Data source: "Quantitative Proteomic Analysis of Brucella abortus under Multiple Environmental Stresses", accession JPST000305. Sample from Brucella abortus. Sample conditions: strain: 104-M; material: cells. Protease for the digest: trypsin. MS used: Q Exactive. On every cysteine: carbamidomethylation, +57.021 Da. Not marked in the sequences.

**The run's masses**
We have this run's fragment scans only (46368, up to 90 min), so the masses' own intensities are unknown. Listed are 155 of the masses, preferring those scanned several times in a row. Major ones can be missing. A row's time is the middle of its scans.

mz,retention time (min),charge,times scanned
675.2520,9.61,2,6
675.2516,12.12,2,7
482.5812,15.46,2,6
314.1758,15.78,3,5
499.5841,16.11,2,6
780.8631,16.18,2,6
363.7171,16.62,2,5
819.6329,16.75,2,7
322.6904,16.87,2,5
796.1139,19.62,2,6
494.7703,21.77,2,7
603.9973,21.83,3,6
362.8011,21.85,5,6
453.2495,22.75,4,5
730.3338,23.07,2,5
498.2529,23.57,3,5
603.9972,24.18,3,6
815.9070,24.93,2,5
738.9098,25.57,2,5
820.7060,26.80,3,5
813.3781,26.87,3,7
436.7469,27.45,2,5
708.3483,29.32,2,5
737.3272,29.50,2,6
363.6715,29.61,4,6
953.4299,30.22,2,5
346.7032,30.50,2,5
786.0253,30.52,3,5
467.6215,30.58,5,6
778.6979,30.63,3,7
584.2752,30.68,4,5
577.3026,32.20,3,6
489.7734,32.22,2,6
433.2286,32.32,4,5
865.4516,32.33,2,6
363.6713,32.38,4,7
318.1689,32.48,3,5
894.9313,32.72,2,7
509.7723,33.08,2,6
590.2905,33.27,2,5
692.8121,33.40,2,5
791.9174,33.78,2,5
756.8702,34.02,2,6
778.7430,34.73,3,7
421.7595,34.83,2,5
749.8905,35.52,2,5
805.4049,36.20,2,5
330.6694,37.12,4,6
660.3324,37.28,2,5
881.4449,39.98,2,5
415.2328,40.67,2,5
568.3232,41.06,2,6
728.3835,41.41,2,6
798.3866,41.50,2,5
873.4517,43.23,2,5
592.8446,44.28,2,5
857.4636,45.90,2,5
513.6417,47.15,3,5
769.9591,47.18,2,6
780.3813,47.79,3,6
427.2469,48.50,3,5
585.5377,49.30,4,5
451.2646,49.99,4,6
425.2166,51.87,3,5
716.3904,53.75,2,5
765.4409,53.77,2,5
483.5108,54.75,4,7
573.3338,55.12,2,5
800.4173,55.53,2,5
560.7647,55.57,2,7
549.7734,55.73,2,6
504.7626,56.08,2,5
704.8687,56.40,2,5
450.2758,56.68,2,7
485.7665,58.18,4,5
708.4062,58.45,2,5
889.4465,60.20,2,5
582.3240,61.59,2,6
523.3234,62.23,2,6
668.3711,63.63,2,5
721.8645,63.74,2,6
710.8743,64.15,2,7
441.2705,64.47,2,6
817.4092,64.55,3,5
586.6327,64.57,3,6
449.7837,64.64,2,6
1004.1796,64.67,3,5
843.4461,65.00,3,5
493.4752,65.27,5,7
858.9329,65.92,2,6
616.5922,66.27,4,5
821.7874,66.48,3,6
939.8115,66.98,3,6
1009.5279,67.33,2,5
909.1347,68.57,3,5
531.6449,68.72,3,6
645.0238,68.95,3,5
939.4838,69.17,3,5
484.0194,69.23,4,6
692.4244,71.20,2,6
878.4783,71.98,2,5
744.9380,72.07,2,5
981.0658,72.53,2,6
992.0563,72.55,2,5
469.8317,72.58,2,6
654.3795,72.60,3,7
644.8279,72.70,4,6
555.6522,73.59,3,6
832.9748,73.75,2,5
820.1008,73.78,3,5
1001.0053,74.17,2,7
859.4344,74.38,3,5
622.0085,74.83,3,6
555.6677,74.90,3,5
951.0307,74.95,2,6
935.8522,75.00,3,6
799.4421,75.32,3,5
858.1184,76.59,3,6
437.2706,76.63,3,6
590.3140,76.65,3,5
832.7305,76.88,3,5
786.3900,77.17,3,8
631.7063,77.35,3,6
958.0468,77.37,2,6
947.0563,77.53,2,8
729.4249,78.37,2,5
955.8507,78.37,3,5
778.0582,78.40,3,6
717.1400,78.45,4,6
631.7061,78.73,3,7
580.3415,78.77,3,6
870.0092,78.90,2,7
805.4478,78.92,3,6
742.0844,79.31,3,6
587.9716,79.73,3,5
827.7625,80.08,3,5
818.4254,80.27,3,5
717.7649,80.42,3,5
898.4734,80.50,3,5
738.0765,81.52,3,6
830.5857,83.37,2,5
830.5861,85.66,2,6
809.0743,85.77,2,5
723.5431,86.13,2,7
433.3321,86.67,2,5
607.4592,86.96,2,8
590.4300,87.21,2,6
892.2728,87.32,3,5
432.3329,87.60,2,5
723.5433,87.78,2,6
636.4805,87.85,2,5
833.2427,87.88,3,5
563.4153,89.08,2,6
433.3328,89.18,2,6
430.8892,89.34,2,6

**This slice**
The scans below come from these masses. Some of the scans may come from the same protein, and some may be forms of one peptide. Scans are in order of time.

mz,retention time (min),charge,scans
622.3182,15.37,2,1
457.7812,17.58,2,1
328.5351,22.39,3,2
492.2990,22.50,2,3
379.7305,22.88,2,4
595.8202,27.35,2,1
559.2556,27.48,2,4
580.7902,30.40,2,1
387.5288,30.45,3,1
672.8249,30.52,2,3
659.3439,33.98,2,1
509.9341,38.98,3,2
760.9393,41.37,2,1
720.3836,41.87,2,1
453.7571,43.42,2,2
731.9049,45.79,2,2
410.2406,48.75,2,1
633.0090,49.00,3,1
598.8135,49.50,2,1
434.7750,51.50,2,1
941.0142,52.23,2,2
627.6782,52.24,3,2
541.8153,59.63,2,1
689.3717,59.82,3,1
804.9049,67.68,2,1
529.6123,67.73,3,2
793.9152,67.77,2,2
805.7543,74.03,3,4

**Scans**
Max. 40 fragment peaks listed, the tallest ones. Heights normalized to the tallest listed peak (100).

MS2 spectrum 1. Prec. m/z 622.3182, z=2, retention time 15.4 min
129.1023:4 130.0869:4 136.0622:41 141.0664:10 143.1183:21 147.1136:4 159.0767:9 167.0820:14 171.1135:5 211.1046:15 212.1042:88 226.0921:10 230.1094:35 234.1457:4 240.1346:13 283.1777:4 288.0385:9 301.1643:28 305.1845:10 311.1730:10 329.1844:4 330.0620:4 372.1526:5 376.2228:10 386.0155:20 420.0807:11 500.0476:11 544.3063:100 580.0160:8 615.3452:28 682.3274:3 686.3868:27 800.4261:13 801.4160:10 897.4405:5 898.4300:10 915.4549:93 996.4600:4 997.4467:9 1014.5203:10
Assignment: not identified

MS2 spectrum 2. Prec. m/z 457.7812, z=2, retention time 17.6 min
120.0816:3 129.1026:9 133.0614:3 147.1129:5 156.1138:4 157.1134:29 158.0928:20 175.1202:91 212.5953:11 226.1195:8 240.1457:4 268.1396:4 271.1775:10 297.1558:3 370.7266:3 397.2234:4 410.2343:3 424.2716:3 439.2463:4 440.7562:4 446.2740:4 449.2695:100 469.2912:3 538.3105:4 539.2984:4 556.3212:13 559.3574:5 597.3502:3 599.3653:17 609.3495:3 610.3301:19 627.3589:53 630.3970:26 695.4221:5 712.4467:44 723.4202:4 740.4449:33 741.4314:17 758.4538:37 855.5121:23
Assignment: RQAISAIR - very high
Peak labels:
y1-NH3 158.0928
y1 175.1202
b2-NH3 268.1396
y2-NH3 271.1775
b7++ 370.7266
y4 446.2740
precursor-NH3++ 449.2695
b4 469.2912
b5-H2O 538.3105
b5-NH3 539.2984
b5 556.3212
y5 559.3574
a6 599.3653
b6-H2O 609.3495
b6-NH3 610.3301
b6 627.3589
y6 630.3970
a7 712.4467
b7-NH3 723.4202
b7 740.4449
y7-NH3 741.4314
y7 758.4538

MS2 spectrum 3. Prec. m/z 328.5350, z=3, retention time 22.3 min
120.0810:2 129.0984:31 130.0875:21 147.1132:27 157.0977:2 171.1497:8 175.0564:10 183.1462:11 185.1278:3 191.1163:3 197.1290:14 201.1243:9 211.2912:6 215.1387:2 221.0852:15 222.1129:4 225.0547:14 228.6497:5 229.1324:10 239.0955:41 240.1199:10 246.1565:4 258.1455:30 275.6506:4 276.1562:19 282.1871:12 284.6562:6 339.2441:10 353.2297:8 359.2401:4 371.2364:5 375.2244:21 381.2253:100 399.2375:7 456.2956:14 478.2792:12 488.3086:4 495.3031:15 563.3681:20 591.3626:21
Assignment: EIRPIVEK - very high
Peak labels:
y1-NH3 130.0875
y1 147.1132
b3-H2O++ 191.1163
a2 215.1387
y2-H2O 258.1455
y2 276.1562
y6++ 371.2364
y3 375.2244
b3-H2O 381.2253
b3 399.2375
b4-H2O 478.2792
y4 488.3086
b5-H2O 591.3626

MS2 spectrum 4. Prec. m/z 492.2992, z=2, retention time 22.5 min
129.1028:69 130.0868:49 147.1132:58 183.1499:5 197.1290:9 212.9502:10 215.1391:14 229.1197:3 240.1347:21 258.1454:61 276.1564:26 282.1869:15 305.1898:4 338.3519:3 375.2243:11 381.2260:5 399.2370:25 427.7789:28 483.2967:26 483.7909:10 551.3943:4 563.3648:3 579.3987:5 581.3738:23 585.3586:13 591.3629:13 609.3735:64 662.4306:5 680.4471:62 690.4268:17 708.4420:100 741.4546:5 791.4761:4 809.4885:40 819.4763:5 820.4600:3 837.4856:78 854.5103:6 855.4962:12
The same neutral mass as scan 3, in a different charge state and at about the same time. The peaks in common include scan 3's b3, y1, y2 and y3.
Assignment: EIRPIVEK - very high
Peak labels:
y1-H2O 129.1028
y1-NH3 130.0868
y1 147.1132
a2 215.1391
int(VE) 229.1197
b4-NH3++ 240.1347
y2-H2O 258.1454
y2 276.1564
b5++ 305.1898
y3 375.2243
b3-H2O 381.2260
b3 399.2370
y7++ 427.7789
precursor-H2O++ 483.2967
precursor-NH3++ 483.7909
y5 585.3586
b5-H2O 591.3629
b5 609.3735
a6 680.4471
b6-H2O 690.4268
b6 708.4420
a7 809.4885
b7-H2O 819.4763
b7-NH3 820.4600
b7 837.4856

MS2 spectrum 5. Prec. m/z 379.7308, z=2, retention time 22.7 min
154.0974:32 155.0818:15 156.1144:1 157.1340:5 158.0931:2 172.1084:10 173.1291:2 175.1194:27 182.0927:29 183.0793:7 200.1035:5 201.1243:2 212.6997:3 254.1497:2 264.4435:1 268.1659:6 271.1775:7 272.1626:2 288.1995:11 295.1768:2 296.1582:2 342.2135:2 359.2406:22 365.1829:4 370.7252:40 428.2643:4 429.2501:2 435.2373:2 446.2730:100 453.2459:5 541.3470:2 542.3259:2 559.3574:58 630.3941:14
Compared with scan 2, the neutral mass is about 156.10 Da lighter. Recurring here: that scan's y1, y4, y5 and y6.
Assignment: QAISAIR - very high
Peak labels:
y1-NH3 158.0931
a2 172.1084
int(IS-CO) 173.1291
y1 175.1194
b2-H2O 182.0927
b2-NH3 183.0793
b2 200.1035
int(IS) 201.1243
int(AIS-H2O) 254.1497
y2-NH3 271.1775
int(AIS) 272.1626
b3-H2O 295.1768
b3-NH3 296.1582
y3-NH3 342.2135
y3 359.2406
precursor-H2O++ 370.7252
y4-H2O 428.2643
y4-NH3 429.2501
y4 446.2730
b5-H2O 453.2459
y5-H2O 541.3470
y5-NH3 542.3259
y5 559.3574
y6 630.3941

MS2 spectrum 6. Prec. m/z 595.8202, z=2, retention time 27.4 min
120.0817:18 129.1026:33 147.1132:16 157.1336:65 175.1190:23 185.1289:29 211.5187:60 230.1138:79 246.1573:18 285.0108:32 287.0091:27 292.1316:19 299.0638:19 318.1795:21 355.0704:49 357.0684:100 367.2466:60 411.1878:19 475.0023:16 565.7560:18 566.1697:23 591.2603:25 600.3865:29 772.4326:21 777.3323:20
Assignment: FRDGDVGVVAR - moderate
Peak labels:
immonium F 120.0817
y1 175.1190
y2 246.1573
b5 591.2603
y6 600.3865
y8 772.4326

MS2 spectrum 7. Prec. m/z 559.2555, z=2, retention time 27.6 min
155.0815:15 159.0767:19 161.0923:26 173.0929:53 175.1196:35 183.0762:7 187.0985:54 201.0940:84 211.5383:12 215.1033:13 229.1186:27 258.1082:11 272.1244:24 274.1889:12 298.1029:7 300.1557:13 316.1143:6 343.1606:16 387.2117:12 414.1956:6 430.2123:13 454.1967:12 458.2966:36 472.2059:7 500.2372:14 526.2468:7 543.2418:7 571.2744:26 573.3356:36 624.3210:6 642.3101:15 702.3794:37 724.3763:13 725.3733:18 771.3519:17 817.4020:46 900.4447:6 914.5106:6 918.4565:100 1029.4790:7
Assignment: VEAEAAAEADAA - very high
Peak labels:
y2 161.0923
b2 229.1186
y3-H2O 258.1082
b3 300.1557
b5 500.2372
b6 571.2744
b7 642.3101
b8 771.3519
Apparently also in the isolation window: AETDEDALVR [z=2] - y1 175.1196, y2 274.1889, y5 573.3356, y6 702.3794, y7 817.4020, y8 918.4565

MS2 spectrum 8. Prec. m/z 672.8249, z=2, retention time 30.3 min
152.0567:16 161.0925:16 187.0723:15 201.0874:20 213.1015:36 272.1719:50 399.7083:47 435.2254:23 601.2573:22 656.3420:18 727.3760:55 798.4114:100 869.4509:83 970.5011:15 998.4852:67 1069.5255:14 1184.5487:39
Against scan 7, this peptide measures about 227.14 Da heavier. Recurring here: scan 7's y2. Shifted by that mass: that scan's b5 to 727.3760 (b7 here), b6 to 798.4114 (b8 here), b7 to 869.4509 (b9 here), b8 to 998.4852 (b10 here).
Assignment: ARVEAEAAAEADAA - very high
Peak labels:
y2 161.0925
int(AD) 187.0723
int(EA) 201.0874
b8++ 399.7083
b9++ 435.2254
b6 656.3420
b7 727.3760
b8 798.4114
b9 869.4509
a10 970.5011
b10 998.4852
b11 1069.5255
b12 1184.5487

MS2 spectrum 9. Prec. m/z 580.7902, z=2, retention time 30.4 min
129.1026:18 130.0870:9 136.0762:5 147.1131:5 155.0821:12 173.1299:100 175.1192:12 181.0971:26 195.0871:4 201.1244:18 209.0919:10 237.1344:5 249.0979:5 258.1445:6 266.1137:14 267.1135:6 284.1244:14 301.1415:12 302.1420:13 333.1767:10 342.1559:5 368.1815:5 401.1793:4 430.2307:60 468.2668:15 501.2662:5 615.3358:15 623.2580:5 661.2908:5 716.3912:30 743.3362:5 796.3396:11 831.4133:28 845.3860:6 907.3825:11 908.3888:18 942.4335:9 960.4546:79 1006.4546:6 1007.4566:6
Assignment: TVEDTFGHVR - very high
Peak labels:
a2 173.1299
y1 175.1192
int(GH) 195.0871
b2 201.1244
int(HV) 237.1344
int(FGH) 342.1559
y4 468.2668
y5 615.3358
y6 716.3912
y7 831.4133
y8-H2O 942.4335
y8 960.4546

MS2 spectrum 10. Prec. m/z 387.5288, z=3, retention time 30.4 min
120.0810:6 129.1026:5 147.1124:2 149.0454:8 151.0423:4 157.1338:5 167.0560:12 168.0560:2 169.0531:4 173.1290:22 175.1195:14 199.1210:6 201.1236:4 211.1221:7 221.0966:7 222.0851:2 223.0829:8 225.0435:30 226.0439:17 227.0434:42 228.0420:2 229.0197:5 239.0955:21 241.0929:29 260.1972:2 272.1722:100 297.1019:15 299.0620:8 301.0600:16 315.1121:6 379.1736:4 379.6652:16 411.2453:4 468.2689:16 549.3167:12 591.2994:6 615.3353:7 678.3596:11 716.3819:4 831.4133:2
The same neutral mass as scan 9, in a different charge state and at about the same time. The peaks in common include that scan's b2, y1, y4, y5, y6 and y7.
Assignment: TVEDTFGHVR - very high
Peak labels:
immonium F 120.0810
a2 173.1290
y1 175.1195
b2 201.1236
y3 411.2453
y4 468.2689
y5 615.3353
y6 716.3819
y7 831.4133

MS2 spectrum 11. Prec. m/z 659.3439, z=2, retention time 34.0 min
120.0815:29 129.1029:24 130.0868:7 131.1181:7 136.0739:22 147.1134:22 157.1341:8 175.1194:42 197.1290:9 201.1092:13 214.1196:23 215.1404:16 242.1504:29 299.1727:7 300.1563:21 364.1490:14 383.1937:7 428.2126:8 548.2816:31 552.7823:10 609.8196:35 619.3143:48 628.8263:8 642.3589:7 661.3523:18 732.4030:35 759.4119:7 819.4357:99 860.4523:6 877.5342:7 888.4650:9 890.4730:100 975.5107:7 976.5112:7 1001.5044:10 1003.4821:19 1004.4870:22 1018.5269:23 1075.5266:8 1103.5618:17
Assignment: ADLQASLASQSAR - very high
Peak labels:
y1 175.1194
int(LQ) 242.1504
b3 300.1563
b4 428.2126
y5 548.2816
y6 619.3143
y7 732.4030
y8 819.4357
y9 890.4730
y10-NH3 1001.5044
y10 1018.5269

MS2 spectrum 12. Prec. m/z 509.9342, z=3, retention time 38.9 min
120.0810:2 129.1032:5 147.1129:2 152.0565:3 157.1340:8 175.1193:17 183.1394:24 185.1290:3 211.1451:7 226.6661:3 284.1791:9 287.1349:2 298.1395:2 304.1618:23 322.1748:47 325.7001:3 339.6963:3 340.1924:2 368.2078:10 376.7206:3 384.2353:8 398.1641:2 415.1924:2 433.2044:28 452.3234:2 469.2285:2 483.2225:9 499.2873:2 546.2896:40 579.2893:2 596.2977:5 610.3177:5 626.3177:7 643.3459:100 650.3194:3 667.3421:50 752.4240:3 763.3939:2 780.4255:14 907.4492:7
Assignment: EPAGAGALMALLEER - very high
Peak labels:
y1 175.1193
y2-NH3 287.1349
b3 298.1395
y2 304.1618
y3-H2O 415.1924
y3 433.2044
b6 483.2225
y4 546.2896
b8 667.3421

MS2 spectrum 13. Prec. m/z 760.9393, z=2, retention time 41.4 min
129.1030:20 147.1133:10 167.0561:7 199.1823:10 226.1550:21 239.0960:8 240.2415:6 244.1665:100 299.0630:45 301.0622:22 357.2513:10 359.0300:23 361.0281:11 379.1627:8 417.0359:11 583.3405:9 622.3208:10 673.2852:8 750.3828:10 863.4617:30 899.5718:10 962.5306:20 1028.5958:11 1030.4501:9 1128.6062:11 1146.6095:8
Assignment: LIEHEQIVTTLPK - very high
Peak labels:
y1-H2O 129.1030
y1 147.1133
a2 199.1823
y2-H2O 226.1550
y2 244.1665
y3 357.2513
y10++ 583.3405
b5 622.3208
b6 750.3828
b7 863.4617
y8 899.5718
b8 962.5306
y9 1028.5958
b10-H2O 1146.6095

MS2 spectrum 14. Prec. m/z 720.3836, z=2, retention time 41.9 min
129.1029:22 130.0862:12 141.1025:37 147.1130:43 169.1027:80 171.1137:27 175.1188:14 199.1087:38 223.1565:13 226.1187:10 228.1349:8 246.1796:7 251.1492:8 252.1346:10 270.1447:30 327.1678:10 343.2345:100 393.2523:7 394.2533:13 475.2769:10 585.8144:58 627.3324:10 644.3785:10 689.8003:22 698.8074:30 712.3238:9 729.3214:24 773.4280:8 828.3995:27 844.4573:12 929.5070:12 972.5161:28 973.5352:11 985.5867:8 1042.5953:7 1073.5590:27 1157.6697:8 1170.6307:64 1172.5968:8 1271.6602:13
Assignment: APTPTGAAEMAVPVK - very high
Peak labels:
y1-H2O 129.1029
y1-NH3 130.0862
a2 141.1025
y1 147.1130
int(AV) 171.1137
int(PT) 199.1087
y2 246.1796
b3-H2O 252.1346
b3 270.1447
int(PTGA) 327.1678
y3 343.2345
y12++ 585.8144
y13-H2O++ 627.3324
y6 644.3785
y7 773.4280
y8 844.4573
y10 972.5161
y11 1073.5590
y12 1170.6307
y13 1271.6602

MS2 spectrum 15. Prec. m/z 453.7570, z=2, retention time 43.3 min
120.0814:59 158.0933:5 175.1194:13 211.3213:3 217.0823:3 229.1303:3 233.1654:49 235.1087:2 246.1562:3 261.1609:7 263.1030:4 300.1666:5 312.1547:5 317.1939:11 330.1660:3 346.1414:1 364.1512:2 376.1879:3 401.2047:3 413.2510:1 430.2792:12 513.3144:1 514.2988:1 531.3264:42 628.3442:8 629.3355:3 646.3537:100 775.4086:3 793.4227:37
Assignment: LFDTLAAR - very high
Peak labels:
immonium F 120.0814
y1-NH3 158.0933
y1 175.1194
int(DT) 217.0823
y2-NH3 229.1303
a2 233.1654
int(FD-CO) 235.1087
y2 246.1562
b2 261.1609
int(FD) 263.1030
y3-NH3 300.1666
int(DTL-H2O) 312.1547
y3 317.1939
int(DTL) 330.1660
int(FDT-H2O) 346.1414
int(FDT) 364.1512
b3 376.1879
int(DTLA) 401.2047
y4-NH3 413.2510
y4 430.2792
y5-H2O 513.3144
y5-NH3 514.2988
y5 531.3264
y6-H2O 628.3442
y6 646.3537
y7-H2O 775.4086
y7 793.4227

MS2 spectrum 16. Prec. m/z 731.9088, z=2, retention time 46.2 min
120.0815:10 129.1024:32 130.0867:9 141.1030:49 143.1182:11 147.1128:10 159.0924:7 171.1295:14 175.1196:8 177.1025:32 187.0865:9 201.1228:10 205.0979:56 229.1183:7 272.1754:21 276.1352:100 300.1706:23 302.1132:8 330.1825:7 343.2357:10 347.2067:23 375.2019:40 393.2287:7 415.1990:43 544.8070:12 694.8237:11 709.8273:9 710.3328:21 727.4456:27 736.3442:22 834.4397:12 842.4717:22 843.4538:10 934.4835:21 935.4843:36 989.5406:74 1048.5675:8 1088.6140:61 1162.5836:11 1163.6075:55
Assignment: GFAVVFDAQGKPVK - very high
Peak labels:
immonium F 120.0815
y1-H2O 129.1024
y1-NH3 130.0867
y1 147.1128
a2 177.1025
b2-H2O 187.0865
b2 205.0979
b3 276.1352
y3 343.2357
a4 347.2067
b4 375.2019
y10++ 544.8070
y7 727.4456
y8 842.4717
y9 989.5406
y10 1088.6140

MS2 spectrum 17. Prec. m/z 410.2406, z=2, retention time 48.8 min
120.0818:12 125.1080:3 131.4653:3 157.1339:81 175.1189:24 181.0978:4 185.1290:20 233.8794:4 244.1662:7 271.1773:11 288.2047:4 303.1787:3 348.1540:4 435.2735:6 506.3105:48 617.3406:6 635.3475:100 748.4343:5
Assignment: ALEAFLR - very high
Peak labels:
immonium F 120.0818
a2 157.1339
y1 175.1189
b2 185.1290
y2-NH3 271.1773
y2 288.2047
int(EAF) 348.1540
y3 435.2735
y4 506.3105
y5-H2O 617.3406
y5 635.3475
y6 748.4343

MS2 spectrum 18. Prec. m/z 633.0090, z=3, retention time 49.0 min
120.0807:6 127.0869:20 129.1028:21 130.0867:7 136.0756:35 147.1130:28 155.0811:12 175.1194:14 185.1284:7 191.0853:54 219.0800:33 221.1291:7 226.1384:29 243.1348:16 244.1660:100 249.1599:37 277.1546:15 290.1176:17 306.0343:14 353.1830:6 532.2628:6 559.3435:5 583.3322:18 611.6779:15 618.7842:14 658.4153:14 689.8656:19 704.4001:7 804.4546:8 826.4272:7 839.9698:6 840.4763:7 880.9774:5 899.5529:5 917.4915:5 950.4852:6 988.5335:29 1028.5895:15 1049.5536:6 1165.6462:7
Compared with scan 13, the neutral mass is about 376.14 Da heavier. Recurring here: scan 13's y1, y2, y8, y9 and y10++.
Assignment: M[Oxidation]AASLIEHEQIVTTLPK - very high
Peak labels:
y1-H2O 129.1028
y1-NH3 130.0867
y1 147.1130
b2-CH4SO 155.0811
a2 191.0853
b2 219.0800
int(IE) 243.1348
y2 244.1660
b3 290.1176
y5 559.3435
y10++ 583.3322
precursor-CH4SO+++ 611.6779
y6 658.4153
y12++ 704.4001
y14++ 804.4546
y15++ 839.9698
y15++ M+1 840.4763
y8 899.5529
y9 1028.5895
y10 1165.6462

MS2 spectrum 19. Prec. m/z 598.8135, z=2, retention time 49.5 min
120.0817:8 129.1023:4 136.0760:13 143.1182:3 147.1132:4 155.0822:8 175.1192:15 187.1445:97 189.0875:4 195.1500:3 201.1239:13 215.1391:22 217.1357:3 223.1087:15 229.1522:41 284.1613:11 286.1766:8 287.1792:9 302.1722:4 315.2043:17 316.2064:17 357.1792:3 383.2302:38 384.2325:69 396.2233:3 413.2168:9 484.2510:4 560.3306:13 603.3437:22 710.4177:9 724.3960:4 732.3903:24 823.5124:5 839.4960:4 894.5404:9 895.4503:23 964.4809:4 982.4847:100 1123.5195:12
Assignment: TLSYESVLER - very high
Peak labels:
immonium Y 136.0760
y1 175.1192
a2 187.1445
int(LS) 201.1239
b2 215.1391
b3-H2O 284.1613
b3 302.1722
y5 603.3437
y6 732.3903
y7 895.4503
y8-H2O 964.4809
y8 982.4847

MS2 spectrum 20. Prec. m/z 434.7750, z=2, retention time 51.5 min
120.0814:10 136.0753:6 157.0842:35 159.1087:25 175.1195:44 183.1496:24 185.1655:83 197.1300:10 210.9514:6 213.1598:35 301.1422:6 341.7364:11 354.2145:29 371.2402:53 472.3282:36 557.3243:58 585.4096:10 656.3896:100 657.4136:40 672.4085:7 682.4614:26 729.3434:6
Assignment: VIVWPVR - very high
Peak labels:
y1 175.1195
a2 185.1655
int(PV) 197.1300
b2 213.1598
y3-NH3 354.2145
y3 371.2402
y4 557.3243
y5 656.3896

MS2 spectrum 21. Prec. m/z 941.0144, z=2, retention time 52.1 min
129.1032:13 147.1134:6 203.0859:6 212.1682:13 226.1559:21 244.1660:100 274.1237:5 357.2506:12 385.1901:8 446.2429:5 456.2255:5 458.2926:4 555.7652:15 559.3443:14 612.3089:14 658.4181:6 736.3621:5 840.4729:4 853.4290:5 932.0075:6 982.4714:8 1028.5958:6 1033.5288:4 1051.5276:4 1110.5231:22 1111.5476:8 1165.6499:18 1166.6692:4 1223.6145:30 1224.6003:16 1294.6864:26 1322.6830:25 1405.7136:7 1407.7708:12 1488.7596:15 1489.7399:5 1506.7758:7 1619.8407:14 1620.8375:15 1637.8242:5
Relative to scan 18, the neutral mass is about 15.99 Da lighter. Recurring here: that scan's y1, y2, y5, y6, y9 and y10. Shifted by that mass: that scan's b2 to 203.0859, b3 to 274.1237.
Assignment: MAASLIEHEQIVTTLPK - very high
Peak labels:
y1-H2O 129.1032
y1 147.1134
b2 203.0859
y2-H2O 226.1559
y2 244.1660
b3 274.1237
y3 357.2506
b5-H2O 456.2255
y4 458.2926
b10++ 555.7652
y5 559.3443
b11++ 612.3089
y6 658.4181
b8 853.4290
precursor-H2O++ 932.0075
b9 982.4714
y9 1028.5958
b10 1110.5231
y10 1165.6499
b11 1223.6145
y11 1294.6864
b12 1322.6830
b13-H2O 1405.7136
y12 1407.7708
b14-H2O 1506.7758
b15-H2O 1619.8407
b15-NH3 1620.8375
b15 1637.8242

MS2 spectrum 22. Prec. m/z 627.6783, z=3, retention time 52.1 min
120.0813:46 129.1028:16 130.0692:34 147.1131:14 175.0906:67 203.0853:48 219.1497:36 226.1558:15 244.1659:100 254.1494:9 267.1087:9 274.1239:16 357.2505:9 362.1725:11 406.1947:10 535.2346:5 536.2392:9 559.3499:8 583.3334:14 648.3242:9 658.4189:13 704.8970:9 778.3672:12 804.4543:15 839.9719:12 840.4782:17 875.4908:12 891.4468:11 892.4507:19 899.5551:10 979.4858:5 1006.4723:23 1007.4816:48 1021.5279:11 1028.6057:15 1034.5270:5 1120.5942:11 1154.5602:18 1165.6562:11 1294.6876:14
Same neutral mass as scan 21, at another charge and at about the same time. Shared peaks include scan 21's y1, y2, y3, y5, y6, y9, y10 and y11.
Assignment: MAASLIEHEQIVTTLPK - very high
Peak labels:
y1-H2O 129.1028
y1 147.1131
a2 175.0906
b2 203.0853
y2-H2O 226.1558
y2 244.1659
int(EH) 267.1087
b3 274.1239
y3 357.2505
y5 559.3499
y10++ 583.3334
y6 658.4189
y14++ 804.4543
y15++ 839.9719
y15++ M+1 840.4782
y16++ 875.4908
y8 899.5551
y9 1028.6057
y10 1165.6562
y11 1294.6876

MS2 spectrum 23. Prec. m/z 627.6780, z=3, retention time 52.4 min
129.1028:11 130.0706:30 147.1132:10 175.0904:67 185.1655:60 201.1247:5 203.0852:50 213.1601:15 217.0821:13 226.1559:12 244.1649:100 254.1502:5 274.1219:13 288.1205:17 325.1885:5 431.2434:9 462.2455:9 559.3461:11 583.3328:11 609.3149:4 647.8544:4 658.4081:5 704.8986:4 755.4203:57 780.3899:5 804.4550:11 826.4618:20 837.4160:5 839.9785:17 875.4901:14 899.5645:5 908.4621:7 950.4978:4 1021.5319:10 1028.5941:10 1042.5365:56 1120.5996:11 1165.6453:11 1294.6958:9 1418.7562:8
Same precursor as scan 22 and at about the same time. The peaks in common include that scan's y8, y9, y10, y10++, y11, y14++, y15++ and y16++.
Assignment: MAASLIEHEQIVTTLPK - very high
Peak labels:
y1-H2O 129.1028
y1 147.1132
a2 175.0904
int(IV-CO) 185.1655
int(SL) 201.1247
b2 203.0852
int(IV) 213.1601
y2-H2O 226.1559
y2 244.1649
b3 274.1219
y5 559.3461
y10++ 583.3328
y11++ 647.8544
y6 658.4081
y14++ 804.4550
y15++ 839.9785
y16++ 875.4901
y8 899.5645
y9 1028.5941
y10 1165.6453
y11 1294.6958

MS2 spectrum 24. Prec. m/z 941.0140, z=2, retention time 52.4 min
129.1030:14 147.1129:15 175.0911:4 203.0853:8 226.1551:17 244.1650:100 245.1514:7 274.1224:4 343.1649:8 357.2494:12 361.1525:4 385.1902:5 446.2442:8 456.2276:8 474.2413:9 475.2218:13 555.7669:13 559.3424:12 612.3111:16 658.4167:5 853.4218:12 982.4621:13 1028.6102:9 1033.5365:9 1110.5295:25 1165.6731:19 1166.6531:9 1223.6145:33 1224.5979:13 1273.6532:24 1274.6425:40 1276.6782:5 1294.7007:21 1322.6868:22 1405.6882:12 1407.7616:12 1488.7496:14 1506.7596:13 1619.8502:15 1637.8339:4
The same neutral mass as scan 22, in a different charge state and at about the same time. Shared peaks include that scan's y1, y2, y3, y5, y6, y9, y10 and y11.
Assignment: MAASLIEHEQIVTTLPK - very high
Peak labels:
y1-H2O 129.1030
y1 147.1129
a2 175.0911
b2 203.0853
y2-H2O 226.1551
y2 244.1650
b3 274.1224
y3 357.2494
b4 361.1525
a5 446.2442
b5-H2O 456.2276
b5 474.2413
b10++ 555.7669
y5 559.3424
b11++ 612.3111
y6 658.4167
b8 853.4218
b9 982.4621
y9 1028.6102
b10 1110.5295
y10 1165.6731
b11 1223.6145
y11-H2O 1276.6782
y11 1294.7007
b12 1322.6868
b13-H2O 1405.6882
y12 1407.7616
b14-H2O 1506.7596
b15-H2O 1619.8502
b15 1637.8339

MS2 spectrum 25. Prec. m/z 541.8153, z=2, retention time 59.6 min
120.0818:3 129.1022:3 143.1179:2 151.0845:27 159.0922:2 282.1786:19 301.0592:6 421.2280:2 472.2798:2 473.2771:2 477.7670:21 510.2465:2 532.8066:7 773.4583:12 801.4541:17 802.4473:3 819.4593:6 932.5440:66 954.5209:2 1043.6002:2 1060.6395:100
Assignment: KLNRTASHR - moderate
Peak labels:
y7++ 421.2280
y8++ 477.7670
precursor-H2O++ 532.8066
y8 954.5209

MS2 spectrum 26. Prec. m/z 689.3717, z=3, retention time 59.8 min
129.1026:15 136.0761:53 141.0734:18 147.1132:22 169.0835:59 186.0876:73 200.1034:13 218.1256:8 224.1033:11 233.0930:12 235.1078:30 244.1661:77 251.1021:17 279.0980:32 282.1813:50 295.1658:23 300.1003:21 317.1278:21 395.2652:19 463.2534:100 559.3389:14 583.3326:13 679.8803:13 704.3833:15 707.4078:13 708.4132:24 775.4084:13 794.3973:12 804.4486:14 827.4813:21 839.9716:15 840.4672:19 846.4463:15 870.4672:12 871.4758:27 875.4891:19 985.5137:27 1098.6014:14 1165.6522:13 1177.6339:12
Against scan 21, this peptide measures about 185.08 Da heavier. Recurring here: that scan's y1, y2, y5 and y10.
Assignment: ANMAASLIEHEQIVTTLPK - very high
Peak labels:
y1-H2O 129.1026
y1 147.1132
b2 186.0876
y2 244.1661
b3-NH3 300.1003
b3 317.1278
y5 559.3389
y10++ 583.3326
y12++ 704.3833
y14++ 804.4486
y15++ 839.9716
y15++ M+1 840.4672
y16++ 875.4891
y10 1165.6522

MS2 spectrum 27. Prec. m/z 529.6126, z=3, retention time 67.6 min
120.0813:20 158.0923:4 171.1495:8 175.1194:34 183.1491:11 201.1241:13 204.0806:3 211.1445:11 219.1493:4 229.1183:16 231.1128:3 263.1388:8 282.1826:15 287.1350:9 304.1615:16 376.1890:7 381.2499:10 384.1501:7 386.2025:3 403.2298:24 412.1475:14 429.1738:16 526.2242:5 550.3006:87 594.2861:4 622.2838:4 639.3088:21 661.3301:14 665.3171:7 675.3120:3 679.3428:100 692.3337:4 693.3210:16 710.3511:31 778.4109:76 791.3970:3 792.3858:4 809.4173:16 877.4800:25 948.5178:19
Assignment: AGDNAPLAVVEFVER - very high
Peak labels:
immonium F 120.0813
y1-NH3 158.0923
y1 175.1194
int(PL-CO) 183.1491
int(VE-CO) 201.1241
int(PL) 211.1445
int(VE) 229.1183
int(APL) 282.1826
y2-NH3 287.1350
y2 304.1615
int(VEF) 376.1890
int(PLAV) 381.2499
y3-NH3 386.2025
y3 403.2298
b5-NH3 412.1475
b5 429.1738
b6 526.2242
y4 550.3006
b7-NH3 622.2838
b7 639.3088
y5-H2O 661.3301
y5 679.3428
b8-H2O 692.3337
b8-NH3 693.3210
b8 710.3511
y6 778.4109
b9-NH3 792.3858
b9 809.4173
y7 877.4800
y8 948.5178

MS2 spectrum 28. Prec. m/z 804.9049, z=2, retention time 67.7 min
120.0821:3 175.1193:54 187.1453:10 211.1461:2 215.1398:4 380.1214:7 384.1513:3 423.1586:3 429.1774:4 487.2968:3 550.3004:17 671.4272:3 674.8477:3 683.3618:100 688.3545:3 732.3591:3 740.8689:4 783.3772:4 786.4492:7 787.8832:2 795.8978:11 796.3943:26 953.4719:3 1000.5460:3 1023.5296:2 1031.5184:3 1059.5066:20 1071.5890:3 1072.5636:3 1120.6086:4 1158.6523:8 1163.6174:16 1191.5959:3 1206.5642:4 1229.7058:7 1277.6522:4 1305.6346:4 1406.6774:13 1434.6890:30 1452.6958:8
Assignment: AGDNAPLAVVEFVER and a sodium ion in place of a proton (+21.982 Da), position not fixed by the fragments - high
Peak labels:
immonium F 120.0821
y1 175.1193
int(PL) 211.1461
b4 380.1214
y4 550.3004
y13-NH3++ 732.3591
y13++ 740.8689
precursor-H2O++ 795.8978
precursor-NH3++ 796.3943
a11 1031.5184
b11 1059.5066
y10 1158.6523
b12 1206.5642
y11 1229.7058
a13 1277.6522
b13 1305.6346
b14 1434.6890

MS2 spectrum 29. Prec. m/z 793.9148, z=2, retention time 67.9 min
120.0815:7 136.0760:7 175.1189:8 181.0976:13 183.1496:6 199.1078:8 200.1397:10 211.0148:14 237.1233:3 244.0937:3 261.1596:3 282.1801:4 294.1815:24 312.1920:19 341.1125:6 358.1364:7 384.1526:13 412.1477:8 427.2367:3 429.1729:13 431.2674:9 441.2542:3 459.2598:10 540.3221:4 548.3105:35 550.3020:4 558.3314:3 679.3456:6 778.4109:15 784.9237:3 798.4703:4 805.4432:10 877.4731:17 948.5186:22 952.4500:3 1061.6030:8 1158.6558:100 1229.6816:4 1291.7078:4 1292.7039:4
Same neutral mass as scan 27, in a different charge state and at about the same time. Recurring here: that scan's b5, y1, y4, y5, y6, y7 and y8.
Assignment: AGDNAPLAVVEFVER - very high
Peak labels:
immonium F 120.0815
y1 175.1189
b3 244.0937
int(APL) 282.1801
b4-NH3 341.1125
b4 358.1364
b5-NH3 412.1477
b5 429.1729
y4 550.3020
y5 679.3456
y6 778.4109
y7 877.4731
y8 948.5186
y9 1061.6030
y10 1158.6558
y11 1229.6816

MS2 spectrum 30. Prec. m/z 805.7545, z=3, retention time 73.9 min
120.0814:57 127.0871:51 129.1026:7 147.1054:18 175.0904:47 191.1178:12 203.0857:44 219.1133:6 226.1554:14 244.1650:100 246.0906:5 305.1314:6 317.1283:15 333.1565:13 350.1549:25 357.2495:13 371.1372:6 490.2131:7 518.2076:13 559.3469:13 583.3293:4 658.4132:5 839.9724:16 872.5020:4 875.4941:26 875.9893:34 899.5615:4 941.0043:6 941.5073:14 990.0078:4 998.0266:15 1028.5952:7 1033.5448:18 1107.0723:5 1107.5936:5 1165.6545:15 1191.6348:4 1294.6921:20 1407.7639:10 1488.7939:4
Relative to scan 26, the neutral mass is about 349.15 Da heavier. The peaks in common include that scan's y2, y5, y10, y10++, y15++ and y16++.
Assignment: AMFANMAASLIEHEQIVTTLPK - very high
Peak labels:
immonium F 120.0814
y1-H2O 129.1026
a2 175.0904
int(FA-CO) 191.1178
b2 203.0857
int(FA) 219.1133
y2-H2O 226.1554
y2 244.1650
int(NM) 246.0906
int(ANM) 317.1283
int(FAN) 333.1565
b3 350.1549
y3 357.2495
b5-NH3 518.2076
y5 559.3469
y10++ 583.3293
y6 658.4132
y15++ 839.9724
y16++ 875.4941
y16++ M+1 875.9893
y8 899.5615
y17++ 941.0043
y17++ M+1 941.5073
y18++ 998.0266
y9 1028.5952
y19++ 1033.5448
y20++ 1107.0723
y10 1165.6545
y11 1294.6921
y12 1407.7639

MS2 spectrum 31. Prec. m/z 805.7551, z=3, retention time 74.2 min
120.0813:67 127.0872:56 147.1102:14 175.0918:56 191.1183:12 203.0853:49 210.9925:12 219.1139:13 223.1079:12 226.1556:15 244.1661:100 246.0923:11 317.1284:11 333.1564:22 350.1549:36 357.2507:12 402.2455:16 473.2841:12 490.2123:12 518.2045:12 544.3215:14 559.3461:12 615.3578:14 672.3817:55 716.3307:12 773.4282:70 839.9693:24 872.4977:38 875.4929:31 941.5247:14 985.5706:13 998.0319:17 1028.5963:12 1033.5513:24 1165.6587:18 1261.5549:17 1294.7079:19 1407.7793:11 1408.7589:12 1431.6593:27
The same precursor as scan 30 and at about the same time. The peaks in common include that scan's y9, y10, y11, y12, y15++, y16++, y18++ and y19++.
Assignment: AMFANMAASLIEHEQIVTTLPK - very high
Peak labels:
immonium F 120.0813
y1 147.1102
a2 175.0918
int(FA-CO) 191.1183
b2 203.0853
int(FA) 219.1139
y2-H2O 226.1556
y2 244.1661
int(NM) 246.0923
int(ANM) 317.1284
int(FAN) 333.1564
b3 350.1549
y3 357.2507
b5-NH3 518.2045
y5 559.3461
y15++ 839.9693
y16++ 875.4929
y18++ 998.0319
y9 1028.5963
y19++ 1033.5513
y10 1165.6587
y11 1294.7079
y12 1407.7793

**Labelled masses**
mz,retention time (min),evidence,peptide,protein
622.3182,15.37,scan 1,no label,-
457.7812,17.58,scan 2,RQAISAIR,rplQ
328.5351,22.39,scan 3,EIRPIVEK,rplQ
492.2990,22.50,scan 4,EIRPIVEK,rplQ
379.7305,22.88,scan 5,QAISAIR,rplQ
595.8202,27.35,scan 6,FRDGDVGVVAR (uncertain),"xseA, if the peptide is right"
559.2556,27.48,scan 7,VEAEAAAEADAA,rplQ
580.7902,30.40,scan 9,TVEDTFGHVR,xseA
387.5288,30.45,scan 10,TVEDTFGHVR,xseA
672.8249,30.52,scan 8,ARVEAEAAAEADAA,rplQ
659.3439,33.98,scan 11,ADLQASLASQSAR,xseA
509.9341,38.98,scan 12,EPAGAGALMALLEER,xseA
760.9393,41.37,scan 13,LIEHEQIVTTLPK,rplQ
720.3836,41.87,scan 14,APTPTGAAEMAVPVK,xseA
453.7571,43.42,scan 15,LFDTLAAR,rplQ
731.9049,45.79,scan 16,GFAVVFDAQGKPVK,xseA
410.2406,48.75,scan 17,ALEAFLR,xseA
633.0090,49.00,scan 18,M[Oxidation]AASLIEHEQIVTTLPK,rplQ
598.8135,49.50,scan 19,TLSYESVLER,xseA
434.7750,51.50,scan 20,VIVWPVR,xseA
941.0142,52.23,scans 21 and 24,MAASLIEHEQIVTTLPK,rplQ
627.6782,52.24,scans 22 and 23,MAASLIEHEQIVTTLPK,rplQ
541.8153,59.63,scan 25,KLNRTASHR (uncertain),"rplQ, if the peptide is right"
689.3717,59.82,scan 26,ANMAASLIEHEQIVTTLPK,rplQ
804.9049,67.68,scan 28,"AGDNAPLAVVEFVER and a sodium ion in place of a proton (+21.982 Da), position not fixed by the fragments",rplQ
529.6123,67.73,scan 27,AGDNAPLAVVEFVER,rplQ
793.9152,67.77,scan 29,AGDNAPLAVVEFVER,rplQ
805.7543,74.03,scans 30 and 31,AMFANMAASLIEHEQIVTTLPK,rplQ

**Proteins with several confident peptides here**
- Scans 2, 3, 4, 5, 7, 8, 13, 15, 18, 21, 22, 23, 24, 26, 27, 28, 29, 30 and 31: 11 peptides of Large ribosomal subunit protein bL17 (rplQ, Q57CT3). These scans cover residues 19-40, 43-50, 64-71, 79-86, 104-118 and 129-142 of its 142 residues. Scan 25 may belong here too.
- Scans 9, 10, 11, 12, 14, 16, 17, 19 and 20: 8 peptides of Exodeoxyribonuclease 7 large subunit (xseA, Q578P4). These scans cover residues 29-38, 111-125, 176-182, 266-293, 385-391 and 451-474 of its 511 residues. Scan 6 may belong here too.